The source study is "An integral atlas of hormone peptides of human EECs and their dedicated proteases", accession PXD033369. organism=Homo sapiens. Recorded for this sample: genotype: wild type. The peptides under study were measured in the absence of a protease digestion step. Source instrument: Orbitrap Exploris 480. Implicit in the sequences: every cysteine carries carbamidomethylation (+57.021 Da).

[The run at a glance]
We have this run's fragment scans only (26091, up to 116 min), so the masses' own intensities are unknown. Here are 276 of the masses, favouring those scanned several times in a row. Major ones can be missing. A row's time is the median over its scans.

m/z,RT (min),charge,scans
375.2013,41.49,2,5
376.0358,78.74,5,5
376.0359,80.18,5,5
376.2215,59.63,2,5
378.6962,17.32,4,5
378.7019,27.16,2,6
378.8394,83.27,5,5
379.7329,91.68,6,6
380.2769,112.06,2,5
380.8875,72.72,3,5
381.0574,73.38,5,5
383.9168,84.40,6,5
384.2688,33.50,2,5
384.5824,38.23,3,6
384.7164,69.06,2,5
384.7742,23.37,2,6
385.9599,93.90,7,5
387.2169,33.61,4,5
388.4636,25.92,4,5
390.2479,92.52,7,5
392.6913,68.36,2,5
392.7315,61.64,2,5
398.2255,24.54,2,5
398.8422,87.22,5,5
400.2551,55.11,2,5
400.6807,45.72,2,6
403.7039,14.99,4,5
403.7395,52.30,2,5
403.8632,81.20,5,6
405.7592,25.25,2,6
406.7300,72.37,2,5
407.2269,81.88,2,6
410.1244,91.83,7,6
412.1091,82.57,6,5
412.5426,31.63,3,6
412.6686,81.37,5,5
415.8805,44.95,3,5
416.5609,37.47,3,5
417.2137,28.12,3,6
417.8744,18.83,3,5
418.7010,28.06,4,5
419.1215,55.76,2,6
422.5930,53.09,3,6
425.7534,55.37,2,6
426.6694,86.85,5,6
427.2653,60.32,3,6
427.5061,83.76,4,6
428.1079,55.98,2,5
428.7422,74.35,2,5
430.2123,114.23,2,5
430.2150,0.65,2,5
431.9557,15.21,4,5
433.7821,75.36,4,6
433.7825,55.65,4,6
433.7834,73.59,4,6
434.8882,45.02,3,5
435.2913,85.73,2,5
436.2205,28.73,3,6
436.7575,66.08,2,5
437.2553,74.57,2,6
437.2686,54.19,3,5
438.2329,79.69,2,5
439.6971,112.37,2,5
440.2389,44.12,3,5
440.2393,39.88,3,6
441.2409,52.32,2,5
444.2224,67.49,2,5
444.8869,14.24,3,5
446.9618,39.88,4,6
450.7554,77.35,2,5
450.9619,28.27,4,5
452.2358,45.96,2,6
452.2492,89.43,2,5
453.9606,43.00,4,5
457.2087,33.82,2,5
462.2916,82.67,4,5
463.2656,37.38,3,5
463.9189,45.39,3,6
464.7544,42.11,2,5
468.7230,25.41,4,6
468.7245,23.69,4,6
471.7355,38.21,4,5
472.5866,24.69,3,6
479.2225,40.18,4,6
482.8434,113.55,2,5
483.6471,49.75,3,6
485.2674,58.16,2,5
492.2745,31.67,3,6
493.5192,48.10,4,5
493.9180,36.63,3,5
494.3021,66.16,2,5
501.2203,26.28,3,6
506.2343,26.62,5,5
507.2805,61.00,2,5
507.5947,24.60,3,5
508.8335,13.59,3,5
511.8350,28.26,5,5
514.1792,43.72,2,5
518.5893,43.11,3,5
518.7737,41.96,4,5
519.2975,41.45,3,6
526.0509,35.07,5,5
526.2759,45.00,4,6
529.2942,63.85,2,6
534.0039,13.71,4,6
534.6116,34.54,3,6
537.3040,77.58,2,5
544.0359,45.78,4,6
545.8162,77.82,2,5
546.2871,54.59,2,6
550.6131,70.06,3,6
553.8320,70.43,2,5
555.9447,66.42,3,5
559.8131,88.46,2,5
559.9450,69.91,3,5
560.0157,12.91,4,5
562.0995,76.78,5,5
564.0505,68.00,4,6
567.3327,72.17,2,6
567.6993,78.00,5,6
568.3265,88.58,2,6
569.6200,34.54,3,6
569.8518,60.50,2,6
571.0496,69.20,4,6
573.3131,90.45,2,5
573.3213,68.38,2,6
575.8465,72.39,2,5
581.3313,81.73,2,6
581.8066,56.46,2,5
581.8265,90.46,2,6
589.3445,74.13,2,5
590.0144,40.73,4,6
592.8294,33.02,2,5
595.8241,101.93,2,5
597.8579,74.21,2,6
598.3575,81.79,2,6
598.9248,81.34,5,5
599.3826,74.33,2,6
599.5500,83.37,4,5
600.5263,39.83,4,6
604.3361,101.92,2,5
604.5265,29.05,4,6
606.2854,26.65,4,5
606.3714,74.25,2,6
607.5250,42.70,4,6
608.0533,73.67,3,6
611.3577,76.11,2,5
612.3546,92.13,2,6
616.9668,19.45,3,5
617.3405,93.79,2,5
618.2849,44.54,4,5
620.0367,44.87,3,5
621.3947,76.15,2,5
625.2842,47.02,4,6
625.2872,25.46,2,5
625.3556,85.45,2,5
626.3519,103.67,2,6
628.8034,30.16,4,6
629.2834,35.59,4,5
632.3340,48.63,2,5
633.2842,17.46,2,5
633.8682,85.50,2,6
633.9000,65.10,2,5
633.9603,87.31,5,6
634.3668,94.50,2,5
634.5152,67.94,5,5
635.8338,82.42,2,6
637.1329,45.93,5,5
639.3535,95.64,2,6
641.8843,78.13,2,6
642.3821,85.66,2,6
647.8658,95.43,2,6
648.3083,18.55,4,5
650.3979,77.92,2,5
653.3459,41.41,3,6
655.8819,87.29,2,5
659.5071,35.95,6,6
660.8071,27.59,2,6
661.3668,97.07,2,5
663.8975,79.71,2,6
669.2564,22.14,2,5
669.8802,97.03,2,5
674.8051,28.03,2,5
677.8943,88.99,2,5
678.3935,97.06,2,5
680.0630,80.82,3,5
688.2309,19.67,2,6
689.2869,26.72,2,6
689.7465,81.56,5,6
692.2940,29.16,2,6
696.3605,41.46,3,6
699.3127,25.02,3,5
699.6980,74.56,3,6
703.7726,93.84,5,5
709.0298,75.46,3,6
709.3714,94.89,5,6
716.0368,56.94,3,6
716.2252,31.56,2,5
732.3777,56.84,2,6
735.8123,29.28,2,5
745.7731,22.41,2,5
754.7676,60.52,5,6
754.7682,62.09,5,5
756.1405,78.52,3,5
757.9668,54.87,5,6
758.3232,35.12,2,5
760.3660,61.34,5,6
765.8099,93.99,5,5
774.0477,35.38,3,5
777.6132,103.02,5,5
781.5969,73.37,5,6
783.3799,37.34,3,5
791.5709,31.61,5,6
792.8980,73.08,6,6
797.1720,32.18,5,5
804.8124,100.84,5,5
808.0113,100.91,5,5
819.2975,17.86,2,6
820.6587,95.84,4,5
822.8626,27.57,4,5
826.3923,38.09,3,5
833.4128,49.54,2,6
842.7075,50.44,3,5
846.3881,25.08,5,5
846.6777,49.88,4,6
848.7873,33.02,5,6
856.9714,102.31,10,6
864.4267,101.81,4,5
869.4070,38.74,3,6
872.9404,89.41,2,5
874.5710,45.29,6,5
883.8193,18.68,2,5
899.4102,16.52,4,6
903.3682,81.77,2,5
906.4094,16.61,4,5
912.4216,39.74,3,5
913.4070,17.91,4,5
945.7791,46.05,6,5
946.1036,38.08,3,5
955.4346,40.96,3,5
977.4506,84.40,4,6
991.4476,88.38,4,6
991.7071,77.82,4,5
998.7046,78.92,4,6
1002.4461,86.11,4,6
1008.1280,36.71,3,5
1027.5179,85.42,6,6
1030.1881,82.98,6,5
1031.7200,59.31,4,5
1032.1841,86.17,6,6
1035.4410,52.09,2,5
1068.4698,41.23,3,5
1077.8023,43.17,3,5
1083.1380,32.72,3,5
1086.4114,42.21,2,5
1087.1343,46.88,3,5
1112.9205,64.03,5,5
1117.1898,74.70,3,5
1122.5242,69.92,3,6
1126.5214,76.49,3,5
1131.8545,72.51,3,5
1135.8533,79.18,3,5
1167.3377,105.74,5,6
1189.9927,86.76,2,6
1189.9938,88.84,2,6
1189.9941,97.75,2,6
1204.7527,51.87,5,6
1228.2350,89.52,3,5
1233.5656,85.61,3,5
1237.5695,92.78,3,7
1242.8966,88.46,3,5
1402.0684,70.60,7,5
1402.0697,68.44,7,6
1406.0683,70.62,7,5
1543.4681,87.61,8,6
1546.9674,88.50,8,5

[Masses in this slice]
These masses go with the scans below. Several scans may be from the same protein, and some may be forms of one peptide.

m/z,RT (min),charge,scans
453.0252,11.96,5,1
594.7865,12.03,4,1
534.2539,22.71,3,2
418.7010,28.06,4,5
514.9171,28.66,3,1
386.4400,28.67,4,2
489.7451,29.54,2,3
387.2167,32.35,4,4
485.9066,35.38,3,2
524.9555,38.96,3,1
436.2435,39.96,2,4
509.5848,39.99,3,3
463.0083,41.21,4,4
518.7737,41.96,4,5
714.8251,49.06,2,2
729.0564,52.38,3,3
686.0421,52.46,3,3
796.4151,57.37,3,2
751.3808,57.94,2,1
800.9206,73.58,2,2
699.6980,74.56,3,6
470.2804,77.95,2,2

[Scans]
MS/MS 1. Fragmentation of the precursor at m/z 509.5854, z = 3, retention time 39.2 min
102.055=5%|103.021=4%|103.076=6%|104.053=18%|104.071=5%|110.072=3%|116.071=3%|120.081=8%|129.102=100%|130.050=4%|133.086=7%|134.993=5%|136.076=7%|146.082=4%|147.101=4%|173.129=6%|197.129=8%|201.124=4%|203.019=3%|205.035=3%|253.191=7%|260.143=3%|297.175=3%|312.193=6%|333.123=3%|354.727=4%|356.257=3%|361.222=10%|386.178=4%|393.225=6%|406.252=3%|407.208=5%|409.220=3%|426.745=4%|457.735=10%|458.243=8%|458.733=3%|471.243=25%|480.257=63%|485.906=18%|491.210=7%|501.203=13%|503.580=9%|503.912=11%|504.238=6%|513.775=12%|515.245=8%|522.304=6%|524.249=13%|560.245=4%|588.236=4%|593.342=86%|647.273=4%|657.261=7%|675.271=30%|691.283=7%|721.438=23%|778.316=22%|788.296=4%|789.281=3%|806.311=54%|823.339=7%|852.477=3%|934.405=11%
Identified fragments: 393.23: y3 +FRA, 480.26: y4 +S, 593.34: y5 +L, 297.18: y5^2, 721.44: y6 +K, 361.22: y6^2, 852.48: y7 +M, 426.75: y7^2, 513.78: y9^2 +SS, 471.24: y12^3 +NRD, 386.18: b3 +DNR, 501.20: b4 +D, 588.24: b5 +S, 675.27: b6 +S, 806.31: b7 +M, 934.41: b8 +K, 524.25: b9^2 +L, 657.26: b6-18, 788.30: b7-18, 789.28: b7-17, 515.25: b9-18^2, 560.25: a5, 647.27: a6, 778.32: a7, 503.58: prec-18^3, 503.91: prec-17^3, 173.13: internal LS-28, 201.12: internal LS, 260.14: internal MK, 104.05: M immonium, 120.08: F immonium
Ranking: {"DNRDSSMKLSFRA": "firm"}

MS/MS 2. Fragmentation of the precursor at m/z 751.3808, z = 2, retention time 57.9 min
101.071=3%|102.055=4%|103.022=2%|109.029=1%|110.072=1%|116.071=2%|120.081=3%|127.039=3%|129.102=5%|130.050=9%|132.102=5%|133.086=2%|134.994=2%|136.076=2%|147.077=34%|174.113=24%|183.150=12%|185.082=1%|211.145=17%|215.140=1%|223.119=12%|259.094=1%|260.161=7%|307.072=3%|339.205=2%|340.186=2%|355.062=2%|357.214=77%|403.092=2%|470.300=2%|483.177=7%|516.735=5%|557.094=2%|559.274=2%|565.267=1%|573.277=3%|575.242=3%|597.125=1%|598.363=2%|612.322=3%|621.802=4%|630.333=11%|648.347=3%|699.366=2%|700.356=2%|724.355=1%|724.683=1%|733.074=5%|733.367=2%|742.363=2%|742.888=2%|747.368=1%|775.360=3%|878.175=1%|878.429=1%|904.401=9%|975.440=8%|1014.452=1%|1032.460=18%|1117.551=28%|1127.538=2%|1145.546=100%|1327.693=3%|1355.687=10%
Identified fragments: 147.08: y1 +Q, 260.16: y2 +L, 357.21: y3 +P, 470.30: y4 +L, 598.36: y6 +AG, 1327.69: y12, 575.24: b5, 775.36: b7 +SL, 904.40: b8 +E, 975.44: b9 +A, 1032.46: b10 +G, 516.74: b10^2, 1145.55: b11 +L, 573.28: b11^2, 621.80: b12^2 +P, 1355.69: b13 +L, 130.05: y1-17, 339.21: y3-18, 340.19: y3-17, 1014.45: b10-18, 1127.54: b11-18, 747.37: a7, 1117.55: a11, 183.15: internal LP-28, 211.15: internal LP, 101.07: Q immonium, 102.06: E immonium
Ranking: {"SSREDSLEAGLPLQ": "firm"}

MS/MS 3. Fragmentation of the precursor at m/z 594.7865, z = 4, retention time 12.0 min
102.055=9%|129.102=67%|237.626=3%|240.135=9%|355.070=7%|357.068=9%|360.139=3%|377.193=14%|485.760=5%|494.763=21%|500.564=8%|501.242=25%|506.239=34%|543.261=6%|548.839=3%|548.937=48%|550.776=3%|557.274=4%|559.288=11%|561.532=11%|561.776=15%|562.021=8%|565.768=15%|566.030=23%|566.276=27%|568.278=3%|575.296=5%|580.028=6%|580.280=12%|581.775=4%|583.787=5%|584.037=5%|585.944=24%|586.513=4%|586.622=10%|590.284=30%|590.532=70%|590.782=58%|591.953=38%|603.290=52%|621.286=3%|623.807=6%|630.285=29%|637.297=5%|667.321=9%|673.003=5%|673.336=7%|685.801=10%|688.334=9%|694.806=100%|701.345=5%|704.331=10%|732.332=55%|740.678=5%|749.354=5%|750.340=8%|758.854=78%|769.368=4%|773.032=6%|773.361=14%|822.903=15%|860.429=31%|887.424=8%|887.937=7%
Identified fragments: 360.14: y3 +PED, 501.24: y9^2, 565.77: y10^2 +E, 630.29: y11^2 +E, 694.81: y12^2 +E, 758.85: y13^2 +K, 506.24: y13^3, 822.90: y14^2 +K, 548.94: y14^3, 887.42: y15^2 +E, 591.95: y15^3, 667.32: y17^3 +PE, 740.68: y19^3 +GY, 377.19: b3 +RGY, 237.63: b4^2 +P, 603.29: b5 +E, 732.33: b6 +E, 860.43: b7 +K, 494.76: b8^2 +K, 559.29: b9^2 +E, 623.81: b10^2 +E, 688.33: b11^2 +E, 673.00: b17^3, 769.37: y6-17, 621.29: y11-18^2, 685.80: y12-18^2, 750.34: y13-17^2, 485.76: b8-18^2, 550.78: b9-17^2, 575.30: a5, 590.28: prec-18^4, 590.53: prec-17^4, 102.06: E immonium, 590.78: prec-17^4 isotope, 673.34: b17^3 isotope
Ranking: {"RGYPEEKKEEEGSANRRPED": "firm"}

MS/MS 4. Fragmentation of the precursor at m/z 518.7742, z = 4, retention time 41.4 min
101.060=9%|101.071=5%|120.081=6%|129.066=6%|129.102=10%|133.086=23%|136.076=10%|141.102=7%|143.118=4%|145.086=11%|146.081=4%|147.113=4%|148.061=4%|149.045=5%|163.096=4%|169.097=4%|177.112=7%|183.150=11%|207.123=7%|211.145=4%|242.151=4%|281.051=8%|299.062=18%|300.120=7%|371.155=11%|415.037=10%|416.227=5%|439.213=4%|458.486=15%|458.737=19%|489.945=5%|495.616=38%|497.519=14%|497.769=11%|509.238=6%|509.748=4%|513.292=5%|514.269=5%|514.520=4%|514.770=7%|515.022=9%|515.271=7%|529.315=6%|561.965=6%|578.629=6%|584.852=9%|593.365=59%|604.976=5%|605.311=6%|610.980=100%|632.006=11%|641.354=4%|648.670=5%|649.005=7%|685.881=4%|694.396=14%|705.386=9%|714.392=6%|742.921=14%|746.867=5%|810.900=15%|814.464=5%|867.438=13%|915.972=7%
Identified fragments: 148.06: y1 +E, 509.24: y8^2, 746.87: y12^2, 810.90: y13^2 +Q, 867.44: y14^2 +L, 578.63: y14^3, 915.97: y15^2 +P, 610.98: y15^3, 458.49: y15^4, 648.67: y16^3 +L, 129.07: b2 +AG, 242.15: b3 +L, 641.35: b12^2, 101.07: a2, 514.27: prec-18^4, 514.52: prec-17^4, 136.08: Y immonium, 458.74: y15^4 isotope, 514.77: prec-17^4 isotope, 515.02: prec-17^4 2nd isotope, 515.27: prec-17^4 3rd isotope, 649.01: y16^3 isotope
Ranking: {"AGLPLQVRGYPEEKKEEE": "good"}

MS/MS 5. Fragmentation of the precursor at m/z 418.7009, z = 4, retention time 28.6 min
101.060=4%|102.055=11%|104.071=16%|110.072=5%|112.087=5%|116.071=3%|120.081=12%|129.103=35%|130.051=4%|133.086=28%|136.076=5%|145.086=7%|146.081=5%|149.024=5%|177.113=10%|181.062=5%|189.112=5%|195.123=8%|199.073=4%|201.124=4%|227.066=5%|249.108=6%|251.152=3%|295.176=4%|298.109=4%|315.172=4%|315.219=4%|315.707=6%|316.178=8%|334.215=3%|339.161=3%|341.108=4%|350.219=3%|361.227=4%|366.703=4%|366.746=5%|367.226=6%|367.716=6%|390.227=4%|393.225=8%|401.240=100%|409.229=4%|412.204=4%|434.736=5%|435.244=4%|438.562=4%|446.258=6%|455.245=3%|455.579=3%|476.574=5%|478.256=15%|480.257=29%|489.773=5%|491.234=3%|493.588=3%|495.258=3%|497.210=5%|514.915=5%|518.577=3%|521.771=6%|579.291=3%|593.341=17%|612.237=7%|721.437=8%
Relative to scan 1, this peptide measures about 145.04 Da heavier. Shared peaks include scan 1's y3, y4, y5, y6 and y6^2.
Identified fragments: 393.23: y3 +FRA, 480.26: y4 +S, 593.34: y5 +L, 721.44: y6 +K, 361.23: y6^2, 434.74: y7^2 +M[+15.9949], 478.26: y8^2 +S, 521.77: y9^2 +S, 579.29: y10^2 +D, 438.56: y11^3 +R, 476.57: y12^3 +N, 514.92: y13^3 +D, 446.26: y8-64^2, 489.77: y9-64^2, 227.07: b2-18, 341.11: b3-18, 497.21: b4-18, 249.11: b4-18^2, 612.24: b5-18, 102.06: a1, 112.09: R-17 immonium, 120.08: F immonium
Ranking: {"EDNRDSSM[+15.9949]KLSFRA": "firm"}

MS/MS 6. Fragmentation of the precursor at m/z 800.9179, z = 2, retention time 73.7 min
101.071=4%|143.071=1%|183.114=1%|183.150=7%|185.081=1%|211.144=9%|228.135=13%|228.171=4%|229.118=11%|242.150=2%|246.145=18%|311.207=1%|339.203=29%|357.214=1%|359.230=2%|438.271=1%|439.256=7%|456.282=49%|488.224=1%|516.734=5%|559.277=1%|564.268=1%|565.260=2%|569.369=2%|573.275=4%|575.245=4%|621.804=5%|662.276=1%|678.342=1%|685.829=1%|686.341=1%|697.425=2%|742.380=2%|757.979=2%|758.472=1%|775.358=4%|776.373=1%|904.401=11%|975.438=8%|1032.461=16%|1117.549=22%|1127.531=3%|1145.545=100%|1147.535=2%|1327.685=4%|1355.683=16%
Relative to scan 2, this peptide measures about 99.07 Da heavier. Shared peaks include scan 2's b8, b9, b10, b10^2, b11, b11^2, b12^2 and b13. Moved by the same mass: that scan's y1 to 246.15 (y2 here), y2 to 359.23 (y3 here), y3 to 456.28 (y4 here), y4 to 569.37 (y5 here), y6 to 697.43 (y7 here).
Identified fragments: 246.15: y2 +QV, 359.23: y3 +L, 456.28: y4 +P, 569.37: y5 +L, 697.43: y7 +AG, 575.25: b5, 662.28: b6 +S, 775.36: b7 +L, 904.40: b8 +E, 975.44: b9 +A, 488.22: b9^2, 1032.46: b10 +G, 516.73: b10^2, 1145.55: b11 +L, 573.28: b11^2, 621.80: b12^2 +P, 1355.68: b13 +L, 678.34: b13^2, 742.38: b14^2 +Q, 228.14: y2-18, 229.12: y2-17, 438.27: y4-18, 439.26: y4-17, 1127.53: b11-18, 564.27: b11-18^2, 1117.55: a11, 1327.69: a13, 183.15: internal LP-28, 211.14: internal LP, 242.15: internal LQ, 339.20: internal PLQ, 101.07: Q immonium
Ranking: {"SSREDSLEAGLPLQV": "firm"}

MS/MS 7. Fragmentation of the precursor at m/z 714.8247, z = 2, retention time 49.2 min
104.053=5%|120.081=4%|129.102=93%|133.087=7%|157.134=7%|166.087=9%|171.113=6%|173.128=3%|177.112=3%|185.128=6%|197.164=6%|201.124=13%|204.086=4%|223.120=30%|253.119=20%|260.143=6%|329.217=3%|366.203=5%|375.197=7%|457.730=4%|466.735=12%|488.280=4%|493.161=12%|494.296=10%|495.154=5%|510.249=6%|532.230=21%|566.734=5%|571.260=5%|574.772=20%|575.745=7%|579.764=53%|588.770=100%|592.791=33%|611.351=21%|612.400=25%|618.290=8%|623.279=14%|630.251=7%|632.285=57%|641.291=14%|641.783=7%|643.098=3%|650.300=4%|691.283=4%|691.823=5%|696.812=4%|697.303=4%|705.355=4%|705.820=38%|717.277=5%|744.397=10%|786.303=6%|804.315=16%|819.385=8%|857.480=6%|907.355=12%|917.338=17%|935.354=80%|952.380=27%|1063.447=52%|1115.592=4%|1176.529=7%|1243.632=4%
Identified fragments: 166.09: y1 +F, 253.12: y2 +S, 366.20: y3 +L, 494.30: y4 +K, 592.79: y10^2, 650.30: y11^2 +D, 630.25: b5, 717.28: b6 +S, 804.32: b7 +S, 935.35: b8 +M, 1063.45: b9 +K, 532.23: b9^2, 1176.53: b10 +L, 588.77: b10^2, 632.29: b11^2 +S, 786.30: b7-18, 917.34: b8-18, 579.76: b10-18^2, 623.28: b11-18^2, 907.36: a8, 705.82: prec-18^2, 173.13: internal LS-28, 201.12: internal LS, 260.14: internal MK, 329.22: internal KLS, 104.05: M immonium, 120.08: F immonium
Ranking: {"EDNRDSSMKLSF": "firm"}

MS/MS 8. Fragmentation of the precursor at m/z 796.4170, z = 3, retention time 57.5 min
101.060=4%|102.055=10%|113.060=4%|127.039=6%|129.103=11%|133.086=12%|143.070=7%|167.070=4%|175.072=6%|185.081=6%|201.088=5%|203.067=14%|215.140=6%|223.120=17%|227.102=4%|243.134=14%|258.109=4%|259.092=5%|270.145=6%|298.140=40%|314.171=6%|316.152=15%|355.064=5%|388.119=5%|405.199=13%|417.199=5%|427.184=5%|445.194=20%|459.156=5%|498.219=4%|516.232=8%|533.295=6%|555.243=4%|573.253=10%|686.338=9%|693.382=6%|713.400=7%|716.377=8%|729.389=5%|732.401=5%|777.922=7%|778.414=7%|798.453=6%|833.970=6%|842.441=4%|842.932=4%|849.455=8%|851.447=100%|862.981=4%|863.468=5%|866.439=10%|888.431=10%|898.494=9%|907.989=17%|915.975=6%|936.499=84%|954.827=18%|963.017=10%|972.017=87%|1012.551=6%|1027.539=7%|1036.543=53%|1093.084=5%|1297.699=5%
Identified fragments: 405.20: y3 +KEE, 533.30: y4 +K, 888.43: y7 +PEE, 851.45: y14^2, 907.99: y15^2 +L, 936.50: y16^2 +G, 972.02: y17^2 +A, 1036.54: y18^2 +E, 1093.08: y19^2 +L, 203.07: b2 +DS, 316.15: b3 +L, 445.19: b4 +E, 516.23: b5 +A, 573.25: b6 +G, 686.34: b7 +L, 259.09: y2-18, 842.44: y14-18^2, 842.93: y14-17^2, 963.02: y17-18^2, 1027.54: y18-18^2, 298.14: b3-18, 427.18: b4-18, 498.22: b5-18, 555.24: b6-18, 175.07: a2, 417.20: a4, 201.09: internal EA, 215.14: internal LE-28, 227.10: internal PE, 243.13: internal LE, 258.11: internal EAG, 314.17: internal LEA, 102.06: E immonium
Ranking: {"DSLEAGLPLQVRGYPEEKKEE": "good"}

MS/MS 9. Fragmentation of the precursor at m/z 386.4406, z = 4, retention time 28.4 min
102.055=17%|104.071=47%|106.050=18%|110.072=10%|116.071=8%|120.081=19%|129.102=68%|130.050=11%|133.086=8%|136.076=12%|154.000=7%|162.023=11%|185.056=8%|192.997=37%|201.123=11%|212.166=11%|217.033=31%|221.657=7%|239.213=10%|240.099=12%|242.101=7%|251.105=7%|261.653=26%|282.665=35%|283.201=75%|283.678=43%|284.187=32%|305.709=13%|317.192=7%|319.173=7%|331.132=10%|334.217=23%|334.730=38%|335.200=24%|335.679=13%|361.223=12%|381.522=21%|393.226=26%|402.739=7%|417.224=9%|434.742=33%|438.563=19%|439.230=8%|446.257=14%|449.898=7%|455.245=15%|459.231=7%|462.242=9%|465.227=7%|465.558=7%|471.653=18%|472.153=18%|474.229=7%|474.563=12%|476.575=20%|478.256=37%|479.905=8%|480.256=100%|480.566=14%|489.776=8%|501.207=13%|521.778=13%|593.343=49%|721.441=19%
Against scan 1, this peptide measures about 16.00 Da heavier. Shared peaks include that scan's b4, y3, y4, y5, y6 and y6^2. Shifted by that mass, divided by the ion's charge: scan 1's y7^2 to 434.74, y9^2 to 521.78, y12^3 to 476.58.
Identified fragments: 393.23: y3 +FRA, 480.26: y4 +S, 593.34: y5 +L, 721.44: y6 +K, 361.22: y6^2, 434.74: y7^2 +M[+15.9949], 478.26: y8^2 +S, 319.17: y8^3, 521.78: y9^2 +S, 438.56: y11^3 +RD, 476.58: y12^3 +N, 501.21: b4, 251.11: b4^2, 462.24: y4-18, 402.74: y7-64^2, 446.26: y8-64^2, 489.78: y9-64^2, 242.10: b4-18^2, 120.08: F immonium
Ranking: {"DNRDSSM[+15.9949]KLSFRA": "firm"}

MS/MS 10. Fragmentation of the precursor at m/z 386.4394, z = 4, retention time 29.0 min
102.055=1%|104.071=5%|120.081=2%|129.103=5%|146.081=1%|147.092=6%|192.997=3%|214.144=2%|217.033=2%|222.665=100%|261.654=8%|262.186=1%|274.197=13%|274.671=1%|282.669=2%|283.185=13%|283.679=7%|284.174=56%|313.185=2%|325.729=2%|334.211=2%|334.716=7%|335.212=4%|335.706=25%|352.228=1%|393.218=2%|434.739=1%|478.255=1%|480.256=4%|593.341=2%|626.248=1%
The same precursor as scan 9. Recurring here: that scan's y4, y5, y7^2 and y8^2.
Identified fragments: 480.26: y4, 593.34: y5 +L, 434.74: y7^2 +M[+15.9949]K, 478.26: y8^2 +S, 120.08: F immonium
Ranking: {"DNRDSSM[+15.9949]KLSFRA": "good"}

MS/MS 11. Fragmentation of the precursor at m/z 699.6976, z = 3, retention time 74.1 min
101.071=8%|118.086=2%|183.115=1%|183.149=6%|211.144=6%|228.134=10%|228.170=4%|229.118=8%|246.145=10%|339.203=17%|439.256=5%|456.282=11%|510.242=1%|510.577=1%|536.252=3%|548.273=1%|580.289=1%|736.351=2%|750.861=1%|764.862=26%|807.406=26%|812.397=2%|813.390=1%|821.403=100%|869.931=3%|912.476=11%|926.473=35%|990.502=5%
Compared with scan 6, this peptide measures about 496.25 Da heavier. Recurring here: that scan's y2 and y4. Moved by the same mass, divided by the ion's charge: that scan's b9^2 to 736.35 (b13^2 here), b10^2 to 764.86 (b14^2 here), b11^2 to 821.40 (b15^2 here), b12^2 to 869.93 (b16^2 here), b13^2 to 926.47 (b17^2 here).
Identified fragments: 118.09: y1 +V, 246.15: y2 +Q, 456.28: y4 +PL, 536.25: b9^2, 736.35: b13^2, 764.86: b14^2 +G, 821.40: b15^2 +L, 869.93: b16^2 +P, 926.47: b17^2 +L, 990.50: b18^2 +Q, 228.13: y2-18, 229.12: y2-17, 439.26: y4-17, 812.40: b15-18^2, 183.15: internal LP-28, 211.14: internal LP, 339.20: internal PLQ, 101.07: Q immonium
Ranking: {"GWRPSSREDSLEAGLPLQV": "good"}

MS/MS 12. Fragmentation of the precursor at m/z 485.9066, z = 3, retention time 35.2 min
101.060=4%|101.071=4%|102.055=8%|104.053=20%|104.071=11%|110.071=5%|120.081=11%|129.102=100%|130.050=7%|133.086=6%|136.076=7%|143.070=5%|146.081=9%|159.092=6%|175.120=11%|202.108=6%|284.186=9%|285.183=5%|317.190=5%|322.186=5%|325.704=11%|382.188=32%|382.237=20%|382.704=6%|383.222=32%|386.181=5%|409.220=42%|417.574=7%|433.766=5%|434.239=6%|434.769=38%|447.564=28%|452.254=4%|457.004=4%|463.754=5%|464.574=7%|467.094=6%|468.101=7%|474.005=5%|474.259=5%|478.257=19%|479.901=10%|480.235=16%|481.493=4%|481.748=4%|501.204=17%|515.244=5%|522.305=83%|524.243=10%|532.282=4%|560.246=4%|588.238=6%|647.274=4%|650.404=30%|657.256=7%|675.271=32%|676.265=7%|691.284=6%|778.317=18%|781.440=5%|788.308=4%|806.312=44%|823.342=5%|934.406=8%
Relative to scan 1, the neutral mass is about 71.04 Da lighter. The peaks in common include scan 1's b3, b4, b5, b6, b7, b8 and b9^2. Moved by the same mass, divided by the ion's charge: that scan's y3 to 322.19 (y2 here), y4 to 409.22 (y3 here), y5 to 522.31 (y4 here), y6 to 650.40 (y5 here), y6^2 to 325.70 (y5^2 here).
Identified fragments: 175.12: y1 +R, 322.19: y2 +F, 409.22: y3 +S, 522.31: y4 +L, 650.40: y5 +K, 325.70: y5^2, 781.44: y6 +M, 478.26: y8^2 +SS, 447.56: y11^3 +NRD, 386.18: b3 +DNR, 501.20: b4 +D, 588.24: b5 +S, 675.27: b6 +S, 806.31: b7 +M, 934.41: b8 +K, 524.24: b9^2 +L, 317.19: y5-17^2, 657.26: b6-18, 788.31: b7-18, 515.24: b9-18^2, 560.25: a5, 647.27: a6, 778.32: a7, 479.90: prec-18^3, 480.24: prec-17^3, 104.05: M immonium, 120.08: F immonium
Ranking: {"DNRDSSMKLSFR": "firm"}

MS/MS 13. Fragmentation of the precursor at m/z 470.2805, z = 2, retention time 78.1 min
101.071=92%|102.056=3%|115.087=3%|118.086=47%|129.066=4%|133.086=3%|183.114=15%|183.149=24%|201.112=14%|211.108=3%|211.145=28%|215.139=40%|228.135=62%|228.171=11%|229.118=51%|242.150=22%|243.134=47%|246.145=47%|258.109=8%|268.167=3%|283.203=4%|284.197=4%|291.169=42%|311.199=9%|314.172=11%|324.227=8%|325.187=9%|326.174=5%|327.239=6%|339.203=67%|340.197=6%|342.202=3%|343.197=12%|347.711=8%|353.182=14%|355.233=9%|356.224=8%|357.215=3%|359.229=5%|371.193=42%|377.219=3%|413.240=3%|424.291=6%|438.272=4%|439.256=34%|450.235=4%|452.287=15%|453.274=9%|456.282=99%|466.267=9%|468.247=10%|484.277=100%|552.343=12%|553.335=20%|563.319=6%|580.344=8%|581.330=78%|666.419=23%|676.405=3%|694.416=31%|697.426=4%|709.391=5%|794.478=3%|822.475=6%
Against scan 6, the neutral mass is about 661.27 Da lighter. Recurring here: scan 6's y2, y3, y4 and y7. Shifted by that mass: scan 6's b8 to 243.13 (b2 here), b9 to 314.17 (b3 here), b10 to 371.19 (b4 here), b11 to 484.28 (b5 here), b13 to 694.42 (b7 here).
Identified fragments: 118.09: y1 +V, 246.15: y2 +Q, 359.23: y3 +L, 456.28: y4 +P, 697.43: y7 +AGL, 243.13: b2 +LE, 314.17: b3 +A, 371.19: b4 +G, 484.28: b5 +L, 581.33: b6 +P, 694.42: b7 +L, 822.48: b8 +Q, 228.14: y2-18, 229.12: y2-17, 342.20: y3-17, 438.27: y4-18, 439.26: y4-17, 552.34: y5-17, 353.18: b4-18, 466.27: b5-18, 563.32: b6-18, 676.41: b7-18, 215.14: a2, 343.20: a4, 553.34: a6, 666.42: a7, 794.48: a8, 129.07: internal AG, 183.15: internal LP-28, 211.15: internal LP, 242.15: internal LQ, 258.11: internal EAG, 268.17: internal GLP, 324.23: internal LPL, 339.20: internal PLQ, 452.29: internal LPLQ, 101.07: Q immonium, 102.06: E immonium
Ranking: {"LEAGLPLQV": "firm"}

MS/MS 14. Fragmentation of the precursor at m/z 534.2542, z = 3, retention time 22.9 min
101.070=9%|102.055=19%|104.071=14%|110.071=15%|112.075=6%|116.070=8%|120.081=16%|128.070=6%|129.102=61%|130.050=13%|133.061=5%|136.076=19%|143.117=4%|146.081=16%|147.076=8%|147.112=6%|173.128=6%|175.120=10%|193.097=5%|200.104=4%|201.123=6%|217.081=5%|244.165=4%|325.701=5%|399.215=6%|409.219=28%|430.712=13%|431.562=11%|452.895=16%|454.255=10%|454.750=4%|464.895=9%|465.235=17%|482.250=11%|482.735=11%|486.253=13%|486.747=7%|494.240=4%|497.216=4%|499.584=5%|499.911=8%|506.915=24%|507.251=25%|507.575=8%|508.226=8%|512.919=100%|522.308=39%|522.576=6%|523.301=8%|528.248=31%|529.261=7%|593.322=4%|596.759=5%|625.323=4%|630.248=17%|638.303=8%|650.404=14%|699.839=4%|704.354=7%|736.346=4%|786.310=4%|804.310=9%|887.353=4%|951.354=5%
Against scan 5, this peptide measures about 71.03 Da lighter. Shifted by that mass, divided by the ion's charge: that scan's y4 to 409.22 (y3 here), y5 to 522.31 (y4 here), y6 to 650.40 (y5 here), y6^2 to 325.70 (y5^2 here), y7^2 to 399.22 (y6^2 here).
Identified fragments: 175.12: y1 +R, 409.22: y3 +SF, 522.31: y4 +L, 650.40: y5 +K, 325.70: y5^2, 399.22: y6^2 +M[+15.9949], 486.25: y8^2 +SS, 452.90: y11^3 +NRD, 736.35: y12^2 +D, 630.25: b5, 804.31: b7 +SS, 951.35: b8 +M[+15.9949], 596.76: b10^2 +KL, 454.26: y8-64^2, 704.35: y12-64^2, 497.22: b4-18, 786.31: b7-18, 887.35: b8-64, 102.06: a1, 217.08: a2, 512.92: prec-64^3, 528.25: prec-18^3, 120.08: F immonium
Ranking: {"EDNRDSSM[+15.9949]KLSFR": "firm"}

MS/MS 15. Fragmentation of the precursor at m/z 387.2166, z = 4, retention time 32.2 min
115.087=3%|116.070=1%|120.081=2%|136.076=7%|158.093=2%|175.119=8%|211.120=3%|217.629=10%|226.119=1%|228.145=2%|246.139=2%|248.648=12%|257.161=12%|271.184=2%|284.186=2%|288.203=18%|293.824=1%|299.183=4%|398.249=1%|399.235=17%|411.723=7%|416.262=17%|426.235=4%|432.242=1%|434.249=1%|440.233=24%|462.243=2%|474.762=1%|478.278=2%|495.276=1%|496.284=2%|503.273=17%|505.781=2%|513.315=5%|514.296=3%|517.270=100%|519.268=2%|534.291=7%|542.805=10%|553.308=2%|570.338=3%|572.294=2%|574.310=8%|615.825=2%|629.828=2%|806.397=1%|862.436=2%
Identified fragments: 175.12: y1 +R, 288.20: y2 +L, 416.26: y3 +Q, 513.32: y4 +P, 257.16: y4^2, 570.34: y5 +G, 514.30: y9^2, 542.81: y10^2 +G, 228.15: b2 +AR, 299.18: b3 +A, 462.24: b4 +Y, 519.27: b5 +G, 411.72: b7^2 +FR, 440.23: b8^2 +G, 293.82: b8^3, 517.27: b10^2 +PG, 629.83: b12^2 +PQ, 158.09: y1-17, 398.25: y3-18, 399.24: y3-17, 496.28: y4-17, 248.65: y4-17^2, 553.31: y5-17, 432.24: y8-17^2, 505.78: y9-17^2, 534.29: y10-17^2, 615.83: y11-17^2, 211.12: b2-17, 862.44: b8-17, 271.18: a3, 434.25: a4, 226.12: internal PQ, 120.08: F immonium, 136.08: Y immonium
Ranking: {"ARAYGFRGPGPQLR": "firm"}

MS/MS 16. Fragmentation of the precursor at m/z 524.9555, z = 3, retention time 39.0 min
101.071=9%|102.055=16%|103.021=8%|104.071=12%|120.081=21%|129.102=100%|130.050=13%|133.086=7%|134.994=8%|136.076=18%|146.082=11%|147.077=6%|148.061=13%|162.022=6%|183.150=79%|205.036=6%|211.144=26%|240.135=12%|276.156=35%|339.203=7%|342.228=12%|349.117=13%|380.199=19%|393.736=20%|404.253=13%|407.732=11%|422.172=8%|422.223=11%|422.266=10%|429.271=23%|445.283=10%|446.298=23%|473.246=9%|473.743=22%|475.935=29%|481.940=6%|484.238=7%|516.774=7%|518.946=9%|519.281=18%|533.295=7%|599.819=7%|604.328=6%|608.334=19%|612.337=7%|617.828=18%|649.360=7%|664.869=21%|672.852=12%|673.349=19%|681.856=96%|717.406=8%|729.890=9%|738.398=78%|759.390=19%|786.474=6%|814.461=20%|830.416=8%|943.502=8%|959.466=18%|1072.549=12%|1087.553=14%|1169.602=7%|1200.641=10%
Identified fragments: 148.06: y1 +E, 276.16: y2 +K, 404.25: y3 +K, 533.30: y4 +E, 759.39: y6 +PE, 380.20: y6^2, 617.83: y10^2, 681.86: y11^2 +Q, 738.40: y12^2 +L, 211.14: b2 +PL, 339.20: b3 +Q, 814.46: b7, 407.73: b7^2, 1169.60: b10 +PEE, 130.05: y1-18, 672.85: y11-18^2, 673.35: y11-17^2, 729.89: y12-17^2, 183.15: a2, 518.95: prec-18^3, 519.28: prec-17^3, 484.24: internal PEEK, 612.34: internal PEEKK, 101.07: Q immonium, 102.06: E immonium, 136.08: Y immonium
Ranking: {"PLQVRGYPEEKKE": "firm"}

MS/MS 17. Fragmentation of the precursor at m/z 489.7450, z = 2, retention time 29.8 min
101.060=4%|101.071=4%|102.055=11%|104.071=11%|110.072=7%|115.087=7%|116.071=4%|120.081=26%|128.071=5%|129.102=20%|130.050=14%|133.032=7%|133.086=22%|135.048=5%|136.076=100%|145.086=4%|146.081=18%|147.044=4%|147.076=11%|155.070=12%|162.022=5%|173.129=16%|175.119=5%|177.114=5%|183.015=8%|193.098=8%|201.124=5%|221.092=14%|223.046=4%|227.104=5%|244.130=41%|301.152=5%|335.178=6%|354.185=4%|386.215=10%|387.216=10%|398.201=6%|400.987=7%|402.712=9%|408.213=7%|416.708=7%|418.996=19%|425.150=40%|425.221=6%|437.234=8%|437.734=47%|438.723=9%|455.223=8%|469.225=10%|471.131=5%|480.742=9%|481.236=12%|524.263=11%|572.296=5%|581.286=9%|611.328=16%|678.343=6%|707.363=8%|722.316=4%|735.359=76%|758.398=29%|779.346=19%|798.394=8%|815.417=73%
Identified fragments: 147.08: y1 +Q, 244.13: y2 +P, 301.15: y3 +G, 398.20: y4 +P, 455.22: y5 +G, 611.33: y6 +R, 758.40: y7 +F, 815.42: y8 +G, 408.21: y8^2, 221.09: b2 +YG, 524.26: b4 +FR, 581.29: b5 +G, 678.34: b6 +P, 735.36: b7 +G, 416.71: b8^2 +P, 130.05: y1-17, 227.10: y2-17, 798.39: y8-17, 193.10: a2, 707.36: a7, 480.74: prec-18^2, 481.24: prec-17^2, 101.07: Q immonium, 120.08: F immonium, 136.08: Y immonium
Ranking: {"YGFRGPGPQ": "firm"}

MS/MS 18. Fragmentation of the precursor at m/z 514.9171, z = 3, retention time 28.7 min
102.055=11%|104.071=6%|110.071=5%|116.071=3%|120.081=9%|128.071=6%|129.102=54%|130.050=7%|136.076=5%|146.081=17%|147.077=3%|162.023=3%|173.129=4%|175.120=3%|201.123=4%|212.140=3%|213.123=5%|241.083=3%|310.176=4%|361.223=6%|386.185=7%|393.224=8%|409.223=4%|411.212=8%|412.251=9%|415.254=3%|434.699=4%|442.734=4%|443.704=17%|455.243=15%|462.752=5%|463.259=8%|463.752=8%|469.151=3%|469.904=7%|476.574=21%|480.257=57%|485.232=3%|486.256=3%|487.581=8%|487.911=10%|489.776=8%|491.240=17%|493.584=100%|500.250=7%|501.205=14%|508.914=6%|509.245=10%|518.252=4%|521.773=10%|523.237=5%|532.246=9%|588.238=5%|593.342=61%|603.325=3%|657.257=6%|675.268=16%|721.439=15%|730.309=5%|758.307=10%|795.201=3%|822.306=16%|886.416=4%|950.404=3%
The same neutral mass as scan 9, at another charge and at about the same time. Recurring here: scan 9's b4, y3, y4, y5, y6, y6^2, y9^2 and y12^3.
Identified fragments: 393.22: y3 +FRA, 480.26: y4 +S, 593.34: y5 +L, 721.44: y6 +K, 361.22: y6^2, 521.77: y9^2 +SSM[+15.9949], 476.57: y12^3 +NRD, 386.19: b3 +DNR, 501.21: b4 +D, 588.24: b5 +S, 675.27: b6 +S, 822.31: b7 +M[+15.9949], 950.40: b8 +K, 532.25: b9^2 +L, 489.78: y9-64^2, 657.26: b6-18, 758.31: b7-64, 523.24: b9-18^2, 493.58: prec-64^3, 508.91: prec-18^3, 509.25: prec-17^3, 120.08: F immonium
Ranking: {"DNRDSSM[+15.9949]KLSFRA": "firm"}

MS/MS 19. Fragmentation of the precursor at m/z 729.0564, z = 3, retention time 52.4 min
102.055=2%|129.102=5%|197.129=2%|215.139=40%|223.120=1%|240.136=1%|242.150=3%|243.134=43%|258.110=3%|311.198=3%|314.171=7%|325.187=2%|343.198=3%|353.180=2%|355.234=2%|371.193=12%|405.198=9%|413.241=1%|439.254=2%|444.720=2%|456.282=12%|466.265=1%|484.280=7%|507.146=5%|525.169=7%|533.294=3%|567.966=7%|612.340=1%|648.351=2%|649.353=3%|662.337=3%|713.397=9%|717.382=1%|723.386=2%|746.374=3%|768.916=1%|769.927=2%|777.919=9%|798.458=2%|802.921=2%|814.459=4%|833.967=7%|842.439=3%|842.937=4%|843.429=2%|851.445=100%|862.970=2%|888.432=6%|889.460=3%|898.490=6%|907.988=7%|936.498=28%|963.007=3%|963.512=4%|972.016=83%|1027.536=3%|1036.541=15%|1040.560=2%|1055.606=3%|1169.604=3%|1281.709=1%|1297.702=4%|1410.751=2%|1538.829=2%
Against scan 8, this peptide measures about 202.08 Da lighter. Recurring here: scan 8's y3, y4, y7, y14^2, y15^2, y16^2, y17^2 and y18^2.
Identified fragments: 405.20: y3 +KEE, 533.29: y4 +K, 662.34: y5 +E, 888.43: y7 +PE, 444.72: y7^2, 746.37: y12^2, 802.92: y13^2 +L, 851.45: y14^2 +P, 907.99: y15^2 +L, 936.50: y16^2 +G, 972.02: y17^2 +A, 648.35: y17^3, 1036.54: y18^2 +E, 243.13: b2 +LE, 314.17: b3 +A, 371.19: b4 +G, 484.28: b5 +L, 842.44: y14-18^2, 842.94: y14-17^2, 963.01: y17-18^2, 963.51: y17-17^2, 1027.54: y18-18^2, 353.18: b4-18, 466.27: b5-18, 215.14: a2, 343.20: a4, 456.28: a5, 723.39: prec-17^3, 242.15: internal LQ, 258.11: internal EAG, 612.34: internal PEEKK, 102.06: E immonium
Ranking: {"LEAGLPLQVRGYPEEKKEE": "firm"}

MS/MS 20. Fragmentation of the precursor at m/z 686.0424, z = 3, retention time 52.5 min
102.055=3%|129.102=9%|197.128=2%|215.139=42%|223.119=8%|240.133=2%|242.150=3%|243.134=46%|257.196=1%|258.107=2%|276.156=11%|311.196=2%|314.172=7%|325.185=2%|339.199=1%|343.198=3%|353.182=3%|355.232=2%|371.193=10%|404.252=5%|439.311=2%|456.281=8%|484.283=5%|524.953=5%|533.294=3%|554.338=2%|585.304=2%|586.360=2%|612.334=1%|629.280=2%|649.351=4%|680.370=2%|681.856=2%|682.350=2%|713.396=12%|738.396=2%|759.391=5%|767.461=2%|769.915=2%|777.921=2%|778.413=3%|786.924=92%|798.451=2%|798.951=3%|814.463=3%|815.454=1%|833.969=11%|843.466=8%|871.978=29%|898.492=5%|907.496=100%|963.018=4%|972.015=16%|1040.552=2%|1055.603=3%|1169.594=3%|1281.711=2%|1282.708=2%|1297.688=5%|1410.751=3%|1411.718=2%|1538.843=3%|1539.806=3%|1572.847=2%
Against scan 19, the neutral mass is about 129.04 Da lighter. Recurring here: scan 19's b2, b3 and b4. Moved by the same mass, divided by the ion's charge: scan 19's y3 to 276.16 (y2 here), y4 to 404.25 (y3 here), y5 to 533.29 (y4 here), y7 to 759.39 (y6 here), y12^2 to 681.86 (y11^2 here).
Identified fragments: 276.16: y2 +KE, 404.25: y3 +K, 533.29: y4 +E, 759.39: y6 +PE, 681.86: y11^2, 738.40: y12^2 +L, 1572.85: y13 +P, 786.92: y13^2, 843.47: y14^2 +L, 871.98: y15^2 +G, 907.50: y16^2 +A, 972.02: y17^2 +E, 243.13: b2 +LE, 314.17: b3 +A, 371.19: b4 +G, 777.92: y13-18^2, 778.41: y13-17^2, 898.49: y16-18^2, 963.02: y17-18^2, 353.18: b4-18, 215.14: a2, 343.20: a4, 680.37: prec-17^3, 242.15: internal LQ, 257.20: internal KK, 258.11: internal EAG, 612.33: internal PEEKK, 102.06: E immonium
Ranking: {"LEAGLPLQVRGYPEEKKE": "firm"}

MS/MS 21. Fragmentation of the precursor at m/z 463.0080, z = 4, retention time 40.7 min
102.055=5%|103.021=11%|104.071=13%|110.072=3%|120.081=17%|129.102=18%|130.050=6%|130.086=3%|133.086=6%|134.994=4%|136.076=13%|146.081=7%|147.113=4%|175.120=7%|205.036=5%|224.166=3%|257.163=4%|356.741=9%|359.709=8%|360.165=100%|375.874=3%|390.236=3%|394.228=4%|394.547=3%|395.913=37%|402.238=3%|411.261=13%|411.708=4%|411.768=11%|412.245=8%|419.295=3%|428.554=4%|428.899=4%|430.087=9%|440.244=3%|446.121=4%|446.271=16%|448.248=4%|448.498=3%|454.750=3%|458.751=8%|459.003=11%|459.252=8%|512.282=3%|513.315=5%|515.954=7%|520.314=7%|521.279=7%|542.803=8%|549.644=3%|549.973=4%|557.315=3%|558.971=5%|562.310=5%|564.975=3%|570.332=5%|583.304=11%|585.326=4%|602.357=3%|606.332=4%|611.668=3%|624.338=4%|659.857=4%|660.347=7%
Compared with scan 15, this peptide measures about 303.17 Da heavier. Recurring here: scan 15's y1, y4, y4^2, y5 and y10^2. Shifted by that mass: scan 15's b3 to 602.36 (b5 here).
Identified fragments: 175.12: y1 +R, 513.32: y4 +PQL, 257.16: y4^2, 570.33: y5 +G, 542.80: y10^2, 624.34: y11^2 +Y, 659.86: y12^2 +A, 440.24: y12^3, 515.95: y14^3 +AR, 602.36: b5, 375.87: b9^3, 521.28: b14^3, 558.97: b15^3 +L, 585.33: b5-17, 583.30: b10-17^2, 660.35: b12-17^2, 458.75: prec-17^4, 120.08: F immonium, 136.08: Y immonium, 459.00: prec-17^4 isotope, 459.25: prec-17^4 2nd isotope
Ranking: {"FRARAYGFRGPGPQLR": "firm"}

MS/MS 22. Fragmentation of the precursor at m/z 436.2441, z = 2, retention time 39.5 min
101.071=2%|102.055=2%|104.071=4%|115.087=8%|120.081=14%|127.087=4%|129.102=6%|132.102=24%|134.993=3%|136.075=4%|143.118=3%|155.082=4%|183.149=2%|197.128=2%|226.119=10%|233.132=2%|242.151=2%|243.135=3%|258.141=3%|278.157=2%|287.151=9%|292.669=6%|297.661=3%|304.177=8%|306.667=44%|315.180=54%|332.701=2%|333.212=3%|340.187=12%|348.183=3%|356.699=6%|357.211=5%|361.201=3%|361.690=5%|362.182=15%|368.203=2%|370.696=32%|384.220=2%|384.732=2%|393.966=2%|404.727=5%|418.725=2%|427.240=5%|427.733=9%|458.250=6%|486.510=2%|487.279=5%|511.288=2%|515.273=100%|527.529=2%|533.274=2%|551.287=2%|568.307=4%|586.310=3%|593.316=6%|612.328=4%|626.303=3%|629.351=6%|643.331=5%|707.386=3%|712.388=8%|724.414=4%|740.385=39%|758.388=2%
Identified fragments: 132.10: y1 +L, 357.21: y3 +PQ, 511.29: y5 +PG, 568.31: y6 +G, 724.41: y7 +R, 304.18: b2 +FR, 361.20: b3 +G, 458.25: b4 +P, 515.27: b5 +G, 258.14: b5^2, 612.33: b6 +P, 306.67: b6^2, 740.39: b7 +Q, 370.70: b7^2, 242.15: y2-18, 243.14: y2-17, 340.19: y3-17, 551.29: y6-17, 707.39: y7-17, 287.15: b2-17, 297.66: b6-18^2, 361.69: b7-18^2, 362.18: b7-17^2, 487.28: a5, 712.39: a7, 427.24: prec-18^2, 427.73: prec-17^2, 127.09: internal GP-28, 155.08: internal GP, 226.12: internal PQ, 368.20: internal RGPG, 101.07: Q immonium, 120.08: F immonium
Ranking: {"FRGPGPQL": "firm"}

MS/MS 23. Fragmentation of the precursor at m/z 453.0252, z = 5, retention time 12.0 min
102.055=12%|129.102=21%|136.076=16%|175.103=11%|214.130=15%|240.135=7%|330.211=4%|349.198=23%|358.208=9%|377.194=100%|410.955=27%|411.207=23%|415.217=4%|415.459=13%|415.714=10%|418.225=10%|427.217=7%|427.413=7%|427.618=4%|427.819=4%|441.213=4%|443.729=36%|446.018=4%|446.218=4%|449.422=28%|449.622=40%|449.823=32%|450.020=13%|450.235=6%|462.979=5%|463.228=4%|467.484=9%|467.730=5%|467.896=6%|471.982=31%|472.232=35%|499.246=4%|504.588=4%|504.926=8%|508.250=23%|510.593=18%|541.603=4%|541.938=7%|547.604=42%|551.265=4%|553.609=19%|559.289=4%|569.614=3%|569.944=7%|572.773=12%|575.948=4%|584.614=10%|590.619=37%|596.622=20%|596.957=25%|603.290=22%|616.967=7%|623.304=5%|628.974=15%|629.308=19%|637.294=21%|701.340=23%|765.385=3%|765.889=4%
Against scan 3, this peptide measures about 115.03 Da lighter. The peaks in common include scan 3's b3, b5 and b9^2. Shifted by that mass, divided by the ion's charge: that scan's y9^2 to 443.73 (y8^2 here), y10^2 to 508.25 (y9^2 here), y11^2 to 572.77 (y10^2 here), y12^2 to 637.29 (y11^2 here), y13^2 to 701.34 (y12^2 here).
Identified fragments: 415.22: y7^2, 443.73: y8^2 +G, 508.25: y9^2 +E, 572.77: y10^2 +E, 637.29: y11^2 +E, 701.34: y12^2 +K, 467.90: y12^3, 765.39: y13^2 +K, 510.59: y13^3, 553.61: y14^3 +E, 596.62: y15^3 +E, 628.97: y16^3 +P, 214.13: b2 +RG, 377.19: b3 +Y, 603.29: b5 +PE, 559.29: b9^2, 499.25: y9-18^2, 349.20: a3, 449.42: prec-18^5, 449.62: prec-17^5, 102.06: E immonium, 136.08: Y immonium, 449.82: prec-17^5 isotope, 450.02: prec-17^5 2nd isotope, 596.96: y15^3 isotope, 629.31: y16^3 isotope, 765.89: y13^2 isotope
Ranking: {"RGYPEEKKEEEGSANRRPE": "firm"}

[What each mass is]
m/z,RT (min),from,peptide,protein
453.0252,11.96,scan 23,RGYPEEKKEEEGSANRRPE,CHGA
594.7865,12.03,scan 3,RGYPEEKKEEEGSANRRPED,CHGA
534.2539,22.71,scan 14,EDNRDSSM[+15.9949]KLSFR,CHGA
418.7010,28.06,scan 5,EDNRDSSM[+15.9949]KLSFRA,CHGA
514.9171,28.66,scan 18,DNRDSSM[+15.9949]KLSFRA,CHGA
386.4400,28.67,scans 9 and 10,DNRDSSM[+15.9949]KLSFRA,CHGA
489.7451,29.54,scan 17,YGFRGPGPQ,CHGA
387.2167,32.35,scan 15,ARAYGFRGPGPQLR,CHGA
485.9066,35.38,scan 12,DNRDSSMKLSFR,CHGA
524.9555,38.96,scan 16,PLQVRGYPEEKKE,CHGA
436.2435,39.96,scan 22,FRGPGPQL,CHGA
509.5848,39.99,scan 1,DNRDSSMKLSFRA,CHGA
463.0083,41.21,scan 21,FRARAYGFRGPGPQLR,CHGA
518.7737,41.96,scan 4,AGLPLQVRGYPEEKKEEE,CHGA
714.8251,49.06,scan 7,EDNRDSSMKLSF,CHGA
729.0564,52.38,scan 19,LEAGLPLQVRGYPEEKKEE,CHGA
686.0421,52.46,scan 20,LEAGLPLQVRGYPEEKKE,CHGA
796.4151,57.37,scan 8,DSLEAGLPLQVRGYPEEKKEE,CHGA
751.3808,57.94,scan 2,SSREDSLEAGLPLQ,CHGA
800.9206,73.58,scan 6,SSREDSLEAGLPLQV,CHGA
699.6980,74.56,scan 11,GWRPSSREDSLEAGLPLQV,CHGA
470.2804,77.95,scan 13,LEAGLPLQV,CHGA

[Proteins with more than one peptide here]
- Scans 1, 2, 3, 4, 5, 6, 7, 8, 9, 10, 11, 12, 13, 14, 15, 16, 17, 18, 19, 20, 21, 22 and 23: 20 peptides of Chromogranin-A (CHGA, P10645). These scans cover residues 365-391 and 393-431 of its 457 residues.